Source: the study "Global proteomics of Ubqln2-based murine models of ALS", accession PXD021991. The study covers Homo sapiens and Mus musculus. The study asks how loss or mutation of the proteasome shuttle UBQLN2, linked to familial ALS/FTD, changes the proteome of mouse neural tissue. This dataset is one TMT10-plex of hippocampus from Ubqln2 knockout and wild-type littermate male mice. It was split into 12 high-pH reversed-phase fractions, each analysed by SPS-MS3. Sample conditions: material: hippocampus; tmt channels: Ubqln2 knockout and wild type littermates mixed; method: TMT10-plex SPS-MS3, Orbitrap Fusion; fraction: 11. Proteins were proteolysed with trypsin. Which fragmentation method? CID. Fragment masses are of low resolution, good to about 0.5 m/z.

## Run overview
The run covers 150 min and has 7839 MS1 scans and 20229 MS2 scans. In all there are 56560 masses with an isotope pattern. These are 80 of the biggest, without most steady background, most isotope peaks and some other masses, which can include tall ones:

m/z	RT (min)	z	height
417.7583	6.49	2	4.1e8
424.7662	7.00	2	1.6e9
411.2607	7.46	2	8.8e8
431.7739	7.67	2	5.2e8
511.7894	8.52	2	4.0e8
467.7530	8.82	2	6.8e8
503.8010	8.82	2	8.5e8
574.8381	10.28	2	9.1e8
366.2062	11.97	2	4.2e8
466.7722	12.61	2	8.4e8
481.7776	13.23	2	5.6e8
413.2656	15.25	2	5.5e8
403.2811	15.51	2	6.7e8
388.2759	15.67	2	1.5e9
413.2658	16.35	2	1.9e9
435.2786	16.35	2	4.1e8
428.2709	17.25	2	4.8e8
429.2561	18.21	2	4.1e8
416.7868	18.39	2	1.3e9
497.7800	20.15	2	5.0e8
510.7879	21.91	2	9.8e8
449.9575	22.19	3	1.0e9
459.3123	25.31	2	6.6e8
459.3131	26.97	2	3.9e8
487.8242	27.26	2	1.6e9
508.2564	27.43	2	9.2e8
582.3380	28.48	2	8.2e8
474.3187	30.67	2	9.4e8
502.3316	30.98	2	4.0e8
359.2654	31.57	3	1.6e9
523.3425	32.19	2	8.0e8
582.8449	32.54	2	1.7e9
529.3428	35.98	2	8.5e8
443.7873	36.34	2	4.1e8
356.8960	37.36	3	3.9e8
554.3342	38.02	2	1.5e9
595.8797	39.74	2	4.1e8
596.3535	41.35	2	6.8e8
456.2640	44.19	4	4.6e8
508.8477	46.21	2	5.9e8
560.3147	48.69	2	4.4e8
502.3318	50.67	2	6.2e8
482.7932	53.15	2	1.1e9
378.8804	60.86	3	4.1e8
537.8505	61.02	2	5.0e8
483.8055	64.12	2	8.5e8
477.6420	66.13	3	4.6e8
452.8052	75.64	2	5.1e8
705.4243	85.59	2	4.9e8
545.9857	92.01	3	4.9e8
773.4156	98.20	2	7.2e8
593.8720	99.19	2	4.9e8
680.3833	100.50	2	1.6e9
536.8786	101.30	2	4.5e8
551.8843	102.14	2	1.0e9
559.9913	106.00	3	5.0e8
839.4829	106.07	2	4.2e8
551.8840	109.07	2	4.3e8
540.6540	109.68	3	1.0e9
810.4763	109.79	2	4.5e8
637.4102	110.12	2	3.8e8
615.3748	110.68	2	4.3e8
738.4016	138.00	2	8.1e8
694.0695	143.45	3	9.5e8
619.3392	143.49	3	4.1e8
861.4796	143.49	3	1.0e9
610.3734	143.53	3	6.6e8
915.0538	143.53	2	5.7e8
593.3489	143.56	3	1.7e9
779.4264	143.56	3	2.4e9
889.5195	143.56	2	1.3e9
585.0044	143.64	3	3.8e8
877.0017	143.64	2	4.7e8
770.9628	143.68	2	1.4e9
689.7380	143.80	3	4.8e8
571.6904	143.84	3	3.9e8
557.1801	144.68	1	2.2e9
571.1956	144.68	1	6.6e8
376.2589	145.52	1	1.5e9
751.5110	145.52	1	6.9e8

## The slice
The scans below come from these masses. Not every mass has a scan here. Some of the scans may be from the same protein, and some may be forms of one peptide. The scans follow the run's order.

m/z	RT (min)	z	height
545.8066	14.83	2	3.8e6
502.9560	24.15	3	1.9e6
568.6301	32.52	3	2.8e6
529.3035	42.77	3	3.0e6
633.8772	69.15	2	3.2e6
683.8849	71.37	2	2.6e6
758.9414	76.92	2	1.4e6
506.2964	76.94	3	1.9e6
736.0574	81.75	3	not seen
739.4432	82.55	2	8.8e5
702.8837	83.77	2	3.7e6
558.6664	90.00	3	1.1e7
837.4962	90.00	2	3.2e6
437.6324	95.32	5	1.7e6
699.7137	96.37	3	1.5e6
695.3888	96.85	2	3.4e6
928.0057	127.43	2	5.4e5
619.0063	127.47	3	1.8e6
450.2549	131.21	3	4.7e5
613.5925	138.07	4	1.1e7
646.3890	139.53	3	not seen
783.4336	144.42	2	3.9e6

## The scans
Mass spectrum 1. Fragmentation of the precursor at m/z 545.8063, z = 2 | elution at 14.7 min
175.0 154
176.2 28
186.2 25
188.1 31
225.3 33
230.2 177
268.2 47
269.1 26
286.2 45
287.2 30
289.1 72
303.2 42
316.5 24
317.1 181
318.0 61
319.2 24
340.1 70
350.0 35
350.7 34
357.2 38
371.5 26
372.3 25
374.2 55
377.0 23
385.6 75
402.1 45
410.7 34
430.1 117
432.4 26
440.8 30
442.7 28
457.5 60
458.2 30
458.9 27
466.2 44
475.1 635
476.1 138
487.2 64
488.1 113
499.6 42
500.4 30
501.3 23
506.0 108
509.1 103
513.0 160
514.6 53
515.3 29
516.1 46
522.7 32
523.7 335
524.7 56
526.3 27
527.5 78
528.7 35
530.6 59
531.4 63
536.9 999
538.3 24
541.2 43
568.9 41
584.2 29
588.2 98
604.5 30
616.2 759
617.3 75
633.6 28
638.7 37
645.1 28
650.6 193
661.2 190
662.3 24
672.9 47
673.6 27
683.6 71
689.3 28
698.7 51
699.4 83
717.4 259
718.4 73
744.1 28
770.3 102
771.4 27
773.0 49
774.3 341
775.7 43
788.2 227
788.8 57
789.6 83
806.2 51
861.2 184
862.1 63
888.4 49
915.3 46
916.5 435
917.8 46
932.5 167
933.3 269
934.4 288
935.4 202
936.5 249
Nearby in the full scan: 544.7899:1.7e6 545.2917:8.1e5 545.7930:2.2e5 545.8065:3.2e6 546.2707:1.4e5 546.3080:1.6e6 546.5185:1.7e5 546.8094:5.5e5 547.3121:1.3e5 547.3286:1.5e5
Sequence: (+229.16)-SLGETAQR
Probability: 99%
From: Spectrin alpha chain, non-erythrocytic 1 (Sptan1, P16546)
Fragment annotation: 175.0 y(1), 289.1 a(1), 303.2 y(2), 317.1 b(1), 374.2 y(3), 402.1 a(2), 430.1 b(2), 475.1 y(4), 476.1 y(4) isotope, 487.2 b(3), 536.9 precursor-H2O^2, 588.2 a(4), 616.2 b(4), 617.3 b(4) isotope, 661.2 y(6), 662.3 y(6) isotope, 699.4 b(5)-H2O, 717.4 b(5), 718.4 b(5) isotope, 770.3 b(6)-H2O, 771.4 b(6)-H2O isotope, 774.3 y(7), 788.2 b(6), 916.5 b(7)

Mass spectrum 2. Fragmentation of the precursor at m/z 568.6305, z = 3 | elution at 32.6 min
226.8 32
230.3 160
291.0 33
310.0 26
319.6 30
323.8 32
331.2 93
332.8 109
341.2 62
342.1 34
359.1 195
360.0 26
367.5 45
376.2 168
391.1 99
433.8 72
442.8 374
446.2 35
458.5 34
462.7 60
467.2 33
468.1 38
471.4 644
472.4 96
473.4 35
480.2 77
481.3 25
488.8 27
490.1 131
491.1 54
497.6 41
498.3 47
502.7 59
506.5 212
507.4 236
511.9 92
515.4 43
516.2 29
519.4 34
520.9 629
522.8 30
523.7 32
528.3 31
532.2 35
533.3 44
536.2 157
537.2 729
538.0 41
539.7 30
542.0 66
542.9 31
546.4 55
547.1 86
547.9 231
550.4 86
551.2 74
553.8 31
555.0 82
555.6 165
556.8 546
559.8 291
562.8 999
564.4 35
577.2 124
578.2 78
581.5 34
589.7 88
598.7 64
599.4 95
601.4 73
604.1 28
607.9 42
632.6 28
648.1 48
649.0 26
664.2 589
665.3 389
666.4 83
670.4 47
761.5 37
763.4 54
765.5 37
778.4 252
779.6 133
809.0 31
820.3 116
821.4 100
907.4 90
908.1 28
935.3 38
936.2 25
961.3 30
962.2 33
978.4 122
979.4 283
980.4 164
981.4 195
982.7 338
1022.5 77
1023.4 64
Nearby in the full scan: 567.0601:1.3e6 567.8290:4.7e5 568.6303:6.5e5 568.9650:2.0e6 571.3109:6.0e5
Sequence: (+229.16)-IHTTSDGVSSVSER
Probability: 99%
From: Neurobeachin (Nbea, Q9EPN1)
Fragment annotation: 332.8 y(6)^2 or b(4)-H2O^2, 391.1 y(3), 442.8 b(6)^2, 471.4 b(7)^2, 480.2 b(2), 481.3 b(2) isotope, 490.1 y(4), 491.1 y(4) isotope, 511.9 y(10)^2 or b(8)-H2O^2, 520.9 b(8)^2, 577.2 y(5), 664.2 y(6), 763.4 y(7), 820.3 y(8), 935.3 y(9), 936.2 y(9) isotope

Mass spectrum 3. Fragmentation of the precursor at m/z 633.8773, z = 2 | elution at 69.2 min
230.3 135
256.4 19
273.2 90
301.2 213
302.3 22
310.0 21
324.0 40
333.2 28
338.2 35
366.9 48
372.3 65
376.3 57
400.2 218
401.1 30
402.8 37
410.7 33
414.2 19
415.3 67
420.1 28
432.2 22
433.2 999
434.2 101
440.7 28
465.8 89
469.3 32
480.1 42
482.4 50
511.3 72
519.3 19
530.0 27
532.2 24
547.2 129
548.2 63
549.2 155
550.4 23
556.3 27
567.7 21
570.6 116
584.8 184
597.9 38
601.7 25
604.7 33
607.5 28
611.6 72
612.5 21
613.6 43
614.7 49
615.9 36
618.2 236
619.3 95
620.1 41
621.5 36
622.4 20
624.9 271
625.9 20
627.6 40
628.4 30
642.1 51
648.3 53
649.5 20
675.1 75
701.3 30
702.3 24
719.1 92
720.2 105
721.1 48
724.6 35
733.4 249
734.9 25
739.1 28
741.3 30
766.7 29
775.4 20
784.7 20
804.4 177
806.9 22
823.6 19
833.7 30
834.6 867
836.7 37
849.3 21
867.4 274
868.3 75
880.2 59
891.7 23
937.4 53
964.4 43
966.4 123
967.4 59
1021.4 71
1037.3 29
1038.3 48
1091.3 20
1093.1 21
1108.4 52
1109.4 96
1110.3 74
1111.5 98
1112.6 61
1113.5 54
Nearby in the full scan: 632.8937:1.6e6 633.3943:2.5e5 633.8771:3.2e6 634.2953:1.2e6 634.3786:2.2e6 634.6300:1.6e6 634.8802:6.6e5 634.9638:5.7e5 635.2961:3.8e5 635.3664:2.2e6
Sequence: (+229.16)-AVFTADGK(+229.16)
Probability: 99%
From: Coronin-6 (Coro6, Q920M5)
Fragment annotation: 273.2 a(1), 301.2 b(1), 372.3 a(2), 376.3 y(1), 400.2 b(2), 401.1 b(2) isotope, 433.2 y(2), 434.2 y(2) isotope, 519.3 a(3), 547.2 b(3), 624.9 precursor-H2O^2, 648.3 b(4), 649.5 b(4) isotope, 701.3 b(5)-H2O, 719.1 b(5), 720.2 y(5), 721.1 y(5) isotope, 834.6 b(6), 849.3 y(6)-H2O, 867.4 y(6), 868.3 y(6) isotope, 966.4 y(7), 967.4 y(7) isotope

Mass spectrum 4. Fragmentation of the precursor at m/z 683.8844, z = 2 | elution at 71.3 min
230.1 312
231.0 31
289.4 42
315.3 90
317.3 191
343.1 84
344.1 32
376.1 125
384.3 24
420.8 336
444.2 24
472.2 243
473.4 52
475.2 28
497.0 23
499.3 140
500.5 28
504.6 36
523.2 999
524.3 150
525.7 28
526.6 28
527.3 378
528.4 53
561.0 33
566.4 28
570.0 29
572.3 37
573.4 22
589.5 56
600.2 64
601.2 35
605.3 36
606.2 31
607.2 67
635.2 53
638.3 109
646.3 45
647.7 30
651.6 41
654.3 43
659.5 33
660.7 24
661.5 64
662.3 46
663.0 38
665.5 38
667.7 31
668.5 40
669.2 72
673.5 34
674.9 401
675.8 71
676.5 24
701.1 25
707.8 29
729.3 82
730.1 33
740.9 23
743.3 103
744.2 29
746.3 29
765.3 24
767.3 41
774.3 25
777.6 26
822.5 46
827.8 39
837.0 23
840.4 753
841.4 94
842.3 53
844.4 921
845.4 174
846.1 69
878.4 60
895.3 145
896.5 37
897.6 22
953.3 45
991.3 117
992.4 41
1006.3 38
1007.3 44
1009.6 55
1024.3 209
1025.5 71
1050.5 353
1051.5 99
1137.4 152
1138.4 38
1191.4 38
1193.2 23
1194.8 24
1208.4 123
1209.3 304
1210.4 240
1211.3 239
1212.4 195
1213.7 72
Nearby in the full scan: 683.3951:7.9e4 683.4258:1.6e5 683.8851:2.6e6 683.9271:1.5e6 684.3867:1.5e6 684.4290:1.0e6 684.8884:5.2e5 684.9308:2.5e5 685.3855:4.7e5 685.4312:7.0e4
Sequence: (+229.16)-IEQEDFK(+229.16)
Probability: 99%
From: Rap guanine nucleotide exchange factor 4 (Rapgef4, Q9EQZ6)
Fragment annotation: 343.1 b(1), 376.1 y(1), 444.2 a(2), 472.2 b(2), 473.4 b(2) isotope, 523.2 y(2), 524.3 y(2) isotope, 572.3 a(3), 600.2 b(3), 638.3 y(3), 674.9 precursor-H2O^2, 729.3 b(4), 730.1 b(4) isotope, 767.3 y(4), 844.4 b(5), 845.4 b(5) isotope, 895.3 y(5), 896.5 y(5) isotope, 991.3 b(6), 992.4 b(6) isotope, 1006.3 y(6)-H2O, 1007.3 y(6)-NH3, 1024.3 y(6), 1025.5 y(6) isotope

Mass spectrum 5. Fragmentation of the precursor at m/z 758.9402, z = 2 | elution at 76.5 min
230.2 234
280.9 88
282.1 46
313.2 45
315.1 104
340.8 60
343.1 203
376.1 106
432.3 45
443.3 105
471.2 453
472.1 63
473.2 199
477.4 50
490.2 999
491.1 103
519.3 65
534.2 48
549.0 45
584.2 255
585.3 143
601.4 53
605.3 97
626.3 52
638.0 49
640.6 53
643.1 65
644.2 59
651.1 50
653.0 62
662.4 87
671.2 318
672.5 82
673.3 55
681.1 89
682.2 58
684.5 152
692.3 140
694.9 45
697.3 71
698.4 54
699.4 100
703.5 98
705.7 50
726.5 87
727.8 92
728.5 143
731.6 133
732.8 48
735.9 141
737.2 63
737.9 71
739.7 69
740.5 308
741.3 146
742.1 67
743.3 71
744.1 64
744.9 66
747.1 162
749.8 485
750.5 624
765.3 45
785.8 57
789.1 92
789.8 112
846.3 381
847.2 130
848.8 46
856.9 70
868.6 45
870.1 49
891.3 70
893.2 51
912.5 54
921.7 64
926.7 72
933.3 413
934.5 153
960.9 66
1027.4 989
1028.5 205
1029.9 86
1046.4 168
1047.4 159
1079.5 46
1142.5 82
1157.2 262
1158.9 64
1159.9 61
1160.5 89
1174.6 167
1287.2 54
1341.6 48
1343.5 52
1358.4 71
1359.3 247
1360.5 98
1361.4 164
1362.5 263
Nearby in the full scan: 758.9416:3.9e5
Sequence: (+229.16)-LQLSGPSDNK(+229.16)
Probability: 99%
From: Protein FAM171A2 (Fam171a2, A2A699)
Fragment annotation: 315.1 a(1), 343.1 b(1), 376.1 y(1), 443.3 a(2), 471.2 b(2), 473.2 y(2)-NH3, 490.2 y(2), 491.1 y(2) isotope, 584.2 b(3), 605.3 y(3), 671.2 b(4), 692.3 y(4), 749.8 precursor-H2O^2, 846.3 y(6), 847.2 y(6) isotope, 933.3 y(7), 1027.4 b(8), 1028.5 b(8) isotope, 1046.4 y(8), 1174.6 y(9)

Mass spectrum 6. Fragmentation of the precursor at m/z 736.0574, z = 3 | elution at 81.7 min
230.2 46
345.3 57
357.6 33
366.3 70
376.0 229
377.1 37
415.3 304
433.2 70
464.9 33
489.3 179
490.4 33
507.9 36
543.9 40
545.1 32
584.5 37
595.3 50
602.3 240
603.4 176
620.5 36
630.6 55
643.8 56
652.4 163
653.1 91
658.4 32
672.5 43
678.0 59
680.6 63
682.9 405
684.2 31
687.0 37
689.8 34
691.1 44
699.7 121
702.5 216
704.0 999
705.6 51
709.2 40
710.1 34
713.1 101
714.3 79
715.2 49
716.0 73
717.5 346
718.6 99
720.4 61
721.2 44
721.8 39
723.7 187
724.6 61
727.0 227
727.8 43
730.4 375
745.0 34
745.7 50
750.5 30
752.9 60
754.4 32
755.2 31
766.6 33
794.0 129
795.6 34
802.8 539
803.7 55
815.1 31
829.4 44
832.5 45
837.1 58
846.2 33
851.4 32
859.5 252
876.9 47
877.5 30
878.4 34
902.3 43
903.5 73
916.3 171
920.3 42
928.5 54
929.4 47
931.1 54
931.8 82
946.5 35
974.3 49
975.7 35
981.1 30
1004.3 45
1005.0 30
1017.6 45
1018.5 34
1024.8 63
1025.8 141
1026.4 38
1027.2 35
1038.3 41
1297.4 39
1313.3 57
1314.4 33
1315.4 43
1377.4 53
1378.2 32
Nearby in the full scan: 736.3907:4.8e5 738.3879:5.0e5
Sequence: (+229.16)-DRVNDVC(+57.02)TNGQ(+0.98)DLIK(+229.16)
Probability: 70%
Competing matches: (+229.16)-DRVNDVC(+57.02)TN(+0.98)GQDLIK(+229.16), probability 25%
From: Spectrin alpha chain, non-erythrocytic 1 (Sptan1, P16546)
Fragment annotation under the best match: 376.0 y(1), 377.1 y(1) isotope, 415.3 b(5)^2, 489.3 y(2), 490.4 y(2) isotope, 602.3 y(3), 652.4 b(9)^2, 717.5 y(4), 718.6 y(4) isotope, 794.0 b(12)-H2O^2, 802.8 b(12)^2, 859.5 b(13)^2, 903.5 y(6), 916.3 b(14)^2, 928.5 b(6), 931.8 y(14)^2, 1017.6 y(7), 1018.5 y(7) isotope

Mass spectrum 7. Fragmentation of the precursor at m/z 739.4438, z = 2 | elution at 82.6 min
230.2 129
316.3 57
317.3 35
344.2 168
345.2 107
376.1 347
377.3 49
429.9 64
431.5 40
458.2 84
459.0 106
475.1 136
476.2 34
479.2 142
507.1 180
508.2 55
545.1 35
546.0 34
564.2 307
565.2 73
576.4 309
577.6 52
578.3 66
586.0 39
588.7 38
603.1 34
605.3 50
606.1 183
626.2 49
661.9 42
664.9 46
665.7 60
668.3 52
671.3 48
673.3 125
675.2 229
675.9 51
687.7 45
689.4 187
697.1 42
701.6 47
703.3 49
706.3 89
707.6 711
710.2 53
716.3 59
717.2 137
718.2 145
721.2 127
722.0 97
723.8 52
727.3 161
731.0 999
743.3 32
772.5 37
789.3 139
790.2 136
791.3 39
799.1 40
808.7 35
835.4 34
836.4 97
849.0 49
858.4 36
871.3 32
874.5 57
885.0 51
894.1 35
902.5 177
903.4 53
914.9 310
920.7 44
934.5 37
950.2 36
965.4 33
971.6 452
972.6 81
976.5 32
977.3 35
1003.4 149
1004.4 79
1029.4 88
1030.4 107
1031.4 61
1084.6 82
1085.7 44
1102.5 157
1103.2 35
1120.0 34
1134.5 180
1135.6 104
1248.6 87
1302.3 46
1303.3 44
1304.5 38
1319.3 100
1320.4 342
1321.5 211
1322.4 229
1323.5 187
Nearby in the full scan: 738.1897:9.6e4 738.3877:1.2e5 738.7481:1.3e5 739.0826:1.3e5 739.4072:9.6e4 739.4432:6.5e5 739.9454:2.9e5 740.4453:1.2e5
Sequence: (+229.16)-NYGPQITVK(+229.16)
Probability: 99%
From: HECT-type E3 ubiquitin transferase (Herc1, E9PZP8)
Fragment annotation: 344.2 b(1), 376.1 y(1), 377.3 y(1) isotope, 458.2 y(2)-NH3 or y(6)^2, 475.1 y(2), 476.2 y(2) isotope, 479.2 a(2), 507.1 b(2), 508.2 b(2) isotope, 564.2 b(3), 565.2 b(3) isotope, 576.4 y(3), 577.6 y(3) isotope, 671.3 y(4)-H2O, 689.4 y(4), 789.3 b(5), 902.5 b(6), 903.4 b(6) isotope, 971.6 y(7), 972.6 y(7) isotope, 1003.4 b(7), 1004.4 b(7) isotope, 1084.6 b(8)-H2O, 1085.7 b(8)-H2O isotope, 1102.5 b(8), 1134.5 y(8), 1135.6 y(8) isotope

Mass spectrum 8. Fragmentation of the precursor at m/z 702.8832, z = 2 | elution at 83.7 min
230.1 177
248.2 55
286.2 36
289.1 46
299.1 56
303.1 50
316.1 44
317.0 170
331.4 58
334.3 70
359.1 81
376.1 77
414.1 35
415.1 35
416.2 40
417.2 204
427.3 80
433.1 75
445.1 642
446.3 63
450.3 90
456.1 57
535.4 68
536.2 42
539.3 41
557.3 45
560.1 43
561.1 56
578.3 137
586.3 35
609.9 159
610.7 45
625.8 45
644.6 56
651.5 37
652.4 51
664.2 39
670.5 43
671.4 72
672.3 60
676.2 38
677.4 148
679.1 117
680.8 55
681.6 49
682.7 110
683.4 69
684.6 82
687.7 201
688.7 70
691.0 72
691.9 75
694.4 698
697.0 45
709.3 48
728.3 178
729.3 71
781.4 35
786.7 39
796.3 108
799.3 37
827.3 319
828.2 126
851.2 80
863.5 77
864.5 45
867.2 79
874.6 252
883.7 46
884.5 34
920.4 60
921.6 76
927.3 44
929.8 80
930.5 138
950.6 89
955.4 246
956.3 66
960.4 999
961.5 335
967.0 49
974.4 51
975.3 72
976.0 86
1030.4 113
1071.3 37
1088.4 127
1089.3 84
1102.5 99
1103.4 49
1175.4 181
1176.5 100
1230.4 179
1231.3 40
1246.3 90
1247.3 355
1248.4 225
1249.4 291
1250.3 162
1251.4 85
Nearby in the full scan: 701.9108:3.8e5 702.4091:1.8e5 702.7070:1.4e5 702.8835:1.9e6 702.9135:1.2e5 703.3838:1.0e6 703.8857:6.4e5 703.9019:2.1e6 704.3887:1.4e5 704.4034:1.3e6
Sequence: (+229.16)-SQPWVQFQR
Probability: 99%
From: Protein FAM171A2 (Fam171a2, A2A699)
Fragment annotation: 289.1 a(1), 303.1 y(2), 317.0 b(1), 417.2 a(2), 433.1 y(3)-NH3, 445.1 b(2), 446.3 b(2) isotope, 578.3 y(4), 728.3 b(4), 729.3 b(4) isotope, 799.3 a(5), 827.3 b(5), 828.2 b(5) isotope, 955.4 b(6), 956.3 b(6) isotope, 960.4 y(7), 961.5 y(7) isotope, 1088.4 y(8), 1089.3 y(8) isotope, 1102.5 b(7), 1103.4 b(7) isotope, 1230.4 b(8), 1231.3 b(8) isotope

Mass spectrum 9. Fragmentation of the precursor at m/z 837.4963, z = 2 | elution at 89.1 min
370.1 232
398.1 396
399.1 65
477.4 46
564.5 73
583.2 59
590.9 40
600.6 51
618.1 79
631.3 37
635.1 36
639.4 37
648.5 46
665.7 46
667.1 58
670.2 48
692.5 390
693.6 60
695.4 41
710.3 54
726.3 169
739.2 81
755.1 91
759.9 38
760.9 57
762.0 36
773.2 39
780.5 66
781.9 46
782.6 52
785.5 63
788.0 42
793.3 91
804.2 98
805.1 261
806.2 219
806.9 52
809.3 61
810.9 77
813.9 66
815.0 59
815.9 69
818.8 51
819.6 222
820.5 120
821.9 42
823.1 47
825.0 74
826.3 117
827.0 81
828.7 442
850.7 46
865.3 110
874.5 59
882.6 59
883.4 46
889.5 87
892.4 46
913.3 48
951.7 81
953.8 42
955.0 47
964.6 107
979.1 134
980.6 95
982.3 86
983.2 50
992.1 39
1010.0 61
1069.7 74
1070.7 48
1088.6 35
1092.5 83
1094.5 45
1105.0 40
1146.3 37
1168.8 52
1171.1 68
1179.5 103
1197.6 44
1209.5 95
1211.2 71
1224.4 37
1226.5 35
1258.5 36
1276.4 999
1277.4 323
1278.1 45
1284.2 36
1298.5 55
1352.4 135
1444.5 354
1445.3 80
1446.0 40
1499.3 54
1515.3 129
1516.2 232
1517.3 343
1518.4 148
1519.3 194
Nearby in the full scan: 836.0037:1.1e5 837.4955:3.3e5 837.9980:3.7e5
Sequence: (+229.16)-PAPSISSISQTK(+229.16)
Probability: 99%
From: Neurobeachin (Nbea, Q9EPN1)
Fragment annotation: 370.1 a(2), 398.1 b(2), 399.1 b(2) isotope, 667.1 a(5), 692.5 y(4), 693.6 y(4) isotope, 695.4 b(5), 805.1 y(5), 828.7 precursor-H2O^2, 892.4 y(6), 982.3 b(8), 983.2 b(8) isotope, 1092.5 y(8), 1179.5 y(9), 1197.6 b(10), 1258.5 y(10)-H2O, 1276.4 y(10), 1277.4 y(10) isotope, 1298.5 b(11)

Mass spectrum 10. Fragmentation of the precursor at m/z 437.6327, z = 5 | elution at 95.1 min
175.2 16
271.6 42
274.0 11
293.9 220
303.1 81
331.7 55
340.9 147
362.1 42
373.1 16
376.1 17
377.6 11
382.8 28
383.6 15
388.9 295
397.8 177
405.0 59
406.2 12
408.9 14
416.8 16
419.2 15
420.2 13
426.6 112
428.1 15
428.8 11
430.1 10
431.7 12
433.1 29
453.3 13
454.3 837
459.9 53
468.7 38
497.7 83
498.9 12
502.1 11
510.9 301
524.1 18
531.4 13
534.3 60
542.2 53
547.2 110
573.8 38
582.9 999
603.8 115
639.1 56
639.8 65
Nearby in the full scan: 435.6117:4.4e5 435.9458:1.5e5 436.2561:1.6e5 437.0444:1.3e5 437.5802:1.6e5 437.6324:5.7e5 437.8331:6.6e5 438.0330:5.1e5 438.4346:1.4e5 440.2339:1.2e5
Sequence: (+229.16)-REAHAILPMQFHSFDR
Probability: 99%
From: Neurobeachin (Nbea, Q9EPN1)
Fragment annotation: 293.9 b(3)^2, 362.1 b(4)^2, 388.9 y(9)^3 or b(5)-H2O^2, 397.8 b(5)^2, 426.6 y(10)^3, 454.3 b(6)^2, 468.7 y(7)^2, 510.9 b(7)^2, 534.3 y(8)^2, 573.8 y(9)-H2O^2, 582.9 y(9)^2

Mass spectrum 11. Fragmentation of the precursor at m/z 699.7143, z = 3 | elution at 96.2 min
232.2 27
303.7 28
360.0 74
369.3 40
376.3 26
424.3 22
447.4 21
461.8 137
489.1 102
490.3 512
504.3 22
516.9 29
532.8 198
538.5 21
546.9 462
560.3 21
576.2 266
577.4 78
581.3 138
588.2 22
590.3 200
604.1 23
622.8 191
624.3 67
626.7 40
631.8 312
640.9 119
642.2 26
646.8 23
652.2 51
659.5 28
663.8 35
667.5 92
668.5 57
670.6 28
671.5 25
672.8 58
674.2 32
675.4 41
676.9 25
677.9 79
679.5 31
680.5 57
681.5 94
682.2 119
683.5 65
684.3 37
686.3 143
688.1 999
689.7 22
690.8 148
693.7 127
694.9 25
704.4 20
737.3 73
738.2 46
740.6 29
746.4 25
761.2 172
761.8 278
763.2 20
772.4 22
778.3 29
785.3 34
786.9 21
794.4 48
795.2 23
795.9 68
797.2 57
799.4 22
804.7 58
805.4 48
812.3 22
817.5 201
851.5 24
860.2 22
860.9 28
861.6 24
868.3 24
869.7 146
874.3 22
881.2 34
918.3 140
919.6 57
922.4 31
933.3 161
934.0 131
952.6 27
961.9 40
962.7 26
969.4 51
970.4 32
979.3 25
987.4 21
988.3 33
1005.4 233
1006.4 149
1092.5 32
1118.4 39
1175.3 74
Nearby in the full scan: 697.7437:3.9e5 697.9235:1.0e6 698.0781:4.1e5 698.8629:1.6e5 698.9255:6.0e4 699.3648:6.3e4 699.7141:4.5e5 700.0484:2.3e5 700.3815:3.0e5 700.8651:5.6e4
Sequence: (+229.16)-GHSLLGQGLSTLQSEQGR
Probability: 99%
From: Fibrinogen C domain-containing protein 1 (Fibcd1, A2AV25)
Fragment annotation: 360.0 y(3), 461.8 b(7)^2, 489.1 y(4), 490.3 b(8)^2, 546.9 b(9)^2, 576.2 y(5), 581.3 b(10)-H2O^2, 588.2 y(11)^2, 590.3 b(10)^2, 624.3 b(4), 631.8 b(11)-H2O^2, 640.9 b(11)^2, 652.2 y(12)^2, 686.3 y(6)-H2O, 693.7 precursor-H2O^3, 761.8 b(13)^2, 794.4 b(6), 817.5 y(7), 869.7 b(15)^2, 918.3 y(8), 922.4 b(7), 933.3 b(16)^2, 961.9 b(17)^2, 1005.4 y(9), 1006.4 y(9) isotope, 1092.5 b(9), 1118.4 y(10)

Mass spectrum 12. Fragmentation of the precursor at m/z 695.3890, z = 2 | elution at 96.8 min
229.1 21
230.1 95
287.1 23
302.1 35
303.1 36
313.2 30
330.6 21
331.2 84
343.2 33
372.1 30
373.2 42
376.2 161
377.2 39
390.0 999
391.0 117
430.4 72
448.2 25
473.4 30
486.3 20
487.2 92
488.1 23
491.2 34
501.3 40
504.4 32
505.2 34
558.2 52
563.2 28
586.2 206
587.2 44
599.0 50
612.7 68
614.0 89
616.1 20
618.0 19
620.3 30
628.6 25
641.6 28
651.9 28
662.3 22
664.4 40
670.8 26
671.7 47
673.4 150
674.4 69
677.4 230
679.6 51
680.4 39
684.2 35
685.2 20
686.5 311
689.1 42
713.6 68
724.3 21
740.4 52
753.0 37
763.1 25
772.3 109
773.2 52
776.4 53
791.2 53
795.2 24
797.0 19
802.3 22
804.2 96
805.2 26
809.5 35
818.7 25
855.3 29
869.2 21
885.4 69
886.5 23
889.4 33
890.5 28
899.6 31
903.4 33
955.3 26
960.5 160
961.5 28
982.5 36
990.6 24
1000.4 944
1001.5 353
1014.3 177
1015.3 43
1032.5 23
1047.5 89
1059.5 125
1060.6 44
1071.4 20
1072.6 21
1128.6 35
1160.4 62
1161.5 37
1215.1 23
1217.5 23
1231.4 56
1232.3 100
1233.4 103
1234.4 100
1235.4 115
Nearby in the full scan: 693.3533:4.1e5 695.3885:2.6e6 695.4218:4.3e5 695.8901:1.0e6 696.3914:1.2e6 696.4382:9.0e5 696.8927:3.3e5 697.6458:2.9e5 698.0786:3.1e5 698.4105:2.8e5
Sequence: (+229.16)-TVGVWIDAGSR
Probability: 99%
From: Cytochrome b-c1 complex subunit 1, mitochondrial (Uqcrc1, Q9CZ13)
Fragment annotation: 302.1 y(3)-NH3, 303.1 a(1), 331.2 b(1), 372.1 y(4)-H2O, 390.0 y(4), 391.0 y(4) isotope, 487.2 b(3), 505.2 y(5), 586.2 b(4), 587.2 b(4) isotope, 686.5 precursor-H2O^2, 772.3 b(5), 773.2 b(5) isotope, 804.2 y(7), 805.2 y(7) isotope, 903.4 y(8), 960.5 y(9), 961.5 y(9) isotope, 982.5 b(7)-H2O, 1000.4 b(7), 1001.5 b(7) isotope, 1059.5 y(10), 1060.6 y(10) isotope, 1071.4 b(8), 1128.6 b(9)

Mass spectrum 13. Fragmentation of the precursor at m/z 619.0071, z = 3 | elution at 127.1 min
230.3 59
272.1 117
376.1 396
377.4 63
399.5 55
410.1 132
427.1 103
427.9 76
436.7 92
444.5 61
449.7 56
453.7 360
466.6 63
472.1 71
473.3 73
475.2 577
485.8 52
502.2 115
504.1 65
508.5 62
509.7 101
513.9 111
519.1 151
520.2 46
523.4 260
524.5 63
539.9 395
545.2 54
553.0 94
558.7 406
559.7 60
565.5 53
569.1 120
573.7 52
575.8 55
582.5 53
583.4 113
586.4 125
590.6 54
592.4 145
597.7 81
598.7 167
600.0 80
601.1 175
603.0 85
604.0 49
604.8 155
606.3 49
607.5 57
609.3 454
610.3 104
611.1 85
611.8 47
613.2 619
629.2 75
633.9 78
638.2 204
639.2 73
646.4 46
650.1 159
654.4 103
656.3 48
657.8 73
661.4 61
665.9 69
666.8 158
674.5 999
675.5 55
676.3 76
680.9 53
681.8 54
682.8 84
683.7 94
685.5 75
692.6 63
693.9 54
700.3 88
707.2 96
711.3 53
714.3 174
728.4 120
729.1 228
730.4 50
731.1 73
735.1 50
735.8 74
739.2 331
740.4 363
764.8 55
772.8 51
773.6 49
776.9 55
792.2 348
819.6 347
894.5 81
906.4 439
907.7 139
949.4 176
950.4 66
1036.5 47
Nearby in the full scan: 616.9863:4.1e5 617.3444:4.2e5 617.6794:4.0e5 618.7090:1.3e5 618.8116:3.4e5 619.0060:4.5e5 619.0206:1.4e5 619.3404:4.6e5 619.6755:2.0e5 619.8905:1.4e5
Sequence: (+229.16)-TC(+57.02)GSALSPITDFK(+229.16)
Probability: 99%
From: A-type potassium channel modulatory protein DPP6 (Dpp6, Q9Z218)
Fragment annotation: 376.1 y(1), 410.1 b(6)^2, 453.7 b(7)^2, 475.2 y(6)^2, 502.2 b(8)^2, 519.1 y(7)^2, 523.4 y(2), 524.5 y(2) isotope, 558.7 b(9)^2, 609.3 b(10)^2, 611.1 y(9)^2, 613.2 precursor-H2O^3, 638.2 y(3), 639.2 y(3) isotope, 654.4 y(10)^2, 666.8 b(11)^2, 682.8 y(11)^2, 739.2 y(4), 740.4 b(12)^2, 906.4 b(7), 949.4 y(6), 950.4 y(6) isotope, 1036.5 y(7)

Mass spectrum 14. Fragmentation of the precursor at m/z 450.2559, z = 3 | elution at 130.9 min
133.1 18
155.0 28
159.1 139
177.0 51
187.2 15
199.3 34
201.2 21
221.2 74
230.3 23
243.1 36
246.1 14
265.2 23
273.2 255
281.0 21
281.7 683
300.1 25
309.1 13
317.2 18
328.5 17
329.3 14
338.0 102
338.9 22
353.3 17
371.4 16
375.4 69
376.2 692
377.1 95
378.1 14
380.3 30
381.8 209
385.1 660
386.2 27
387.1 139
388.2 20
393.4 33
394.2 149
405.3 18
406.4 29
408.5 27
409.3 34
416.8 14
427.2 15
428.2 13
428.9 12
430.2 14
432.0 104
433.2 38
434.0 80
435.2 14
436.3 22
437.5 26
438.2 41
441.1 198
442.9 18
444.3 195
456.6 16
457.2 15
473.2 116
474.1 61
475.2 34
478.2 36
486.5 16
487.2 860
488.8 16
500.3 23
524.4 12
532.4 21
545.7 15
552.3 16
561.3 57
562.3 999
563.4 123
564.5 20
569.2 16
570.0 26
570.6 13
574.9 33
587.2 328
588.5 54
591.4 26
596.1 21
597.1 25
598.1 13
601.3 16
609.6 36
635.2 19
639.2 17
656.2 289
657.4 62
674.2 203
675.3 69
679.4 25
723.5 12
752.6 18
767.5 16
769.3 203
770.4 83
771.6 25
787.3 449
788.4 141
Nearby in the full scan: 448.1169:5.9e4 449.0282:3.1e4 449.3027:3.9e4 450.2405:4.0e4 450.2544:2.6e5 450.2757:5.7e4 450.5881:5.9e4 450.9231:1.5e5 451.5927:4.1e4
Sequence: MNEVISLWK(+229.16)
Probability: 99%
From: Spectrin alpha chain, non-erythrocytic 1 (Sptan1, P16546)
Fragment annotation: 159.1 imm(W), 281.7 y(2)^2, 338.0 b(6)^2 or y(3)^2, 376.2 y(1), 377.1 y(1) isotope, 381.8 y(4)^2, 385.1 b(7)-H2O^2, 394.2 b(7)^2, 438.2 y(5)^2, 444.3 precursor-H2O^3, 487.2 b(8)^2, 562.3 y(2), 563.4 y(2) isotope, 587.2 b(5), 656.2 b(6)-H2O, 674.2 b(6), 769.3 b(7)-H2O, 770.4 b(7)-H2O isotope, 787.3 b(7), 788.4 b(7) isotope

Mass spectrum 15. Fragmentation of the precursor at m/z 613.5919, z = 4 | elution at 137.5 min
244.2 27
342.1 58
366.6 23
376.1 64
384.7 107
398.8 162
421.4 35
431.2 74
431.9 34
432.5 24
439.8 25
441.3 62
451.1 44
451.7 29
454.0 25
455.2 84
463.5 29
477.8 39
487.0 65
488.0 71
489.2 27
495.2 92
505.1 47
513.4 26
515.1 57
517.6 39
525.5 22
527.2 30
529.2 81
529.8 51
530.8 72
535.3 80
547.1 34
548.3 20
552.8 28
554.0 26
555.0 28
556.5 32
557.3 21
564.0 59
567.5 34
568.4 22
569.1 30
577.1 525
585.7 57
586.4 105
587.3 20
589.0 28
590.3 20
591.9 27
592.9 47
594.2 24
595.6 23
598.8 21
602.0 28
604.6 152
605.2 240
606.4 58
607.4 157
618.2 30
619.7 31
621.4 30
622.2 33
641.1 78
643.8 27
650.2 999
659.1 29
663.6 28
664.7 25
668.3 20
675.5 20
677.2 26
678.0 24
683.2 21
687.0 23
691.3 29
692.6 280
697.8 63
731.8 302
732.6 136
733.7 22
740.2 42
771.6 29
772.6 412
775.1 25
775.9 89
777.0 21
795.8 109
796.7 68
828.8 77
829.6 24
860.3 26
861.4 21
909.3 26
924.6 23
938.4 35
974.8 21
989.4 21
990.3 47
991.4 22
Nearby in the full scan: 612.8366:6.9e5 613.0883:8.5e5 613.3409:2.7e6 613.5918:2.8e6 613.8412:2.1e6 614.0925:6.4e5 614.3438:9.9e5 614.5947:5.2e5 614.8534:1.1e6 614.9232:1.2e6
Sequence: (+229.16)-GFLANEQYGALRPDLAEK(+229.16) at M+1
Probability: 99%
From: 5'(3')-deoxyribonucleotidase, cytosolic type (Nt5c, Q9JM14)
Fragment annotation: 495.2 b(7)^2, 529.2 b(3)-H2O or y(7)^2, 577.1 b(8)^2, 586.4 y(8)^2, 605.2 b(9)^2, 650.2 y(10)^2, 731.8 y(11)^2, 775.9 b(12)^2, 795.8 y(12)^2, 989.4 b(7)

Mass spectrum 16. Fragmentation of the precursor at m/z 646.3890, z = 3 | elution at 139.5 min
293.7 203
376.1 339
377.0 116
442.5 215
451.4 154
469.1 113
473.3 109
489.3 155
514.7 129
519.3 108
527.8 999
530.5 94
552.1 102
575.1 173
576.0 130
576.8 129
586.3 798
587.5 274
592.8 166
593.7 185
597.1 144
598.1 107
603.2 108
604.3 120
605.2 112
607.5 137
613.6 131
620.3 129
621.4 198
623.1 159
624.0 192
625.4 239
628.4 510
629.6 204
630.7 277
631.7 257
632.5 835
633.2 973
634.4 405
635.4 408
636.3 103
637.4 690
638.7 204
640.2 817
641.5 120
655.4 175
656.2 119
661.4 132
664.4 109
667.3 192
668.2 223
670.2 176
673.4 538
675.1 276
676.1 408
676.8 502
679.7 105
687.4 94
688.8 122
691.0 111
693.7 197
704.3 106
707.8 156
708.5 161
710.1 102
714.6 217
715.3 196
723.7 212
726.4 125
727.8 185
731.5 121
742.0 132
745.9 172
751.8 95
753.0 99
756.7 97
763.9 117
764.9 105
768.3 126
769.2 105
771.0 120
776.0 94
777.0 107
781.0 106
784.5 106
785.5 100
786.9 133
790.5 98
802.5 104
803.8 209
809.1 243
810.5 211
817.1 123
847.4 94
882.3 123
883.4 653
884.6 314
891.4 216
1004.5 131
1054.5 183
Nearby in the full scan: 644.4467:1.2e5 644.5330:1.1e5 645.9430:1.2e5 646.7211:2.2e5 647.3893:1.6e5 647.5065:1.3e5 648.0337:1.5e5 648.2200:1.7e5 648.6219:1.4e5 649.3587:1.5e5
Sequence: (+229.16)-TPLENVPGNLSPIK(+229.16)
Probability: 99%
From: Neurobeachin (Nbea, Q9EPN1)
Fragment annotation: 376.1 y(1), 377.0 y(1) isotope, 489.3 y(2), 527.8 y(8)^2, 586.3 y(3), 587.5 y(3) isotope, 633.2 b(10)^2, 640.2 precursor-H2O^3, 670.2 b(4), 673.4 y(4), 676.8 b(11)^2, 784.5 b(5), 883.4 b(6), 884.6 b(6) isotope, 1054.5 y(8)

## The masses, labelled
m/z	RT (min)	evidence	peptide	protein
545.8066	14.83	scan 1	(+229.16)-SLGETAQR	Sptan1
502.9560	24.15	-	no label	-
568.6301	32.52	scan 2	(+229.16)-IHTTSDGVSSVSER	Nbea
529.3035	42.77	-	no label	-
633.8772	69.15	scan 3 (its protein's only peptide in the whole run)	(+229.16)-AVFTADGK(+229.16)	Coro6 (rests on one peptide)
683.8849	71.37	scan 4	(+229.16)-IEQEDFK(+229.16)	Rapgef4
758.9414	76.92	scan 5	(+229.16)-LQLSGPSDNK(+229.16)	Fam171a2
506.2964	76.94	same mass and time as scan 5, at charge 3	(+229.16)-LQLSGPSDNK(+229.16)	Fam171a2
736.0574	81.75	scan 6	(+229.16)-DRVNDVC(+57.02)TNGQ(+0.98)DLIK(+229.16) (site uncertain)	Sptan1
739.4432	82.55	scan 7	(+229.16)-NYGPQITVK(+229.16)	Herc1
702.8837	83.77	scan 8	(+229.16)-SQPWVQFQR	Fam171a2
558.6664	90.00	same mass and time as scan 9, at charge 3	(+229.16)-PAPSISSISQTK(+229.16)	Nbea
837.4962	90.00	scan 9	(+229.16)-PAPSISSISQTK(+229.16)	Nbea
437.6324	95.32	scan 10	(+229.16)-REAHAILPMQFHSFDR	Nbea
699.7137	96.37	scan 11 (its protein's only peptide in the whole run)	(+229.16)-GHSLLGQGLSTLQSEQGR	Fibcd1 (rests on one peptide)
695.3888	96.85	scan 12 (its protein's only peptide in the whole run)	(+229.16)-TVGVWIDAGSR	Uqcrc1 (rests on one peptide)
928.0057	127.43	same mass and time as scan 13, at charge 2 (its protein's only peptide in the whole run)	(+229.16)-TC(+57.02)GSALSPITDFK(+229.16)	Dpp6 (rests on one peptide)
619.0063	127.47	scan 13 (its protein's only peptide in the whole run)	(+229.16)-TC(+57.02)GSALSPITDFK(+229.16)	Dpp6 (rests on one peptide)
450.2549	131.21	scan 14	MNEVISLWK(+229.16)	Sptan1
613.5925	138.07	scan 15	(+229.16)-GFLANEQYGALRPDLAEK(+229.16) at M+1	Nt5c
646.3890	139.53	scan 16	(+229.16)-TPLENVPGNLSPIK(+229.16)	Nbea
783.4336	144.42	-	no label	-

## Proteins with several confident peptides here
- Scans 1, 6 and 14: 3 peptides of Spectrin alpha chain, non-erythrocytic 1 (Sptan1, P16546). These scans cover residues 653-661, 1291-1298 and 1924-1938 of its 2472 residues.
- Scans 2, 9, 10 and 16: 4 peptides of Neurobeachin (Nbea, Q9EPN1). These scans cover residues 1200-1213, 1509-1522, 1718-1729 and 1764-1779 of its 2936 residues.
- Scans 5 and 8: 2 peptides of Protein FAM171A2 (Fam171a2, A2A699). These scans cover residues 150-158 and 354-363 of its 822 residues.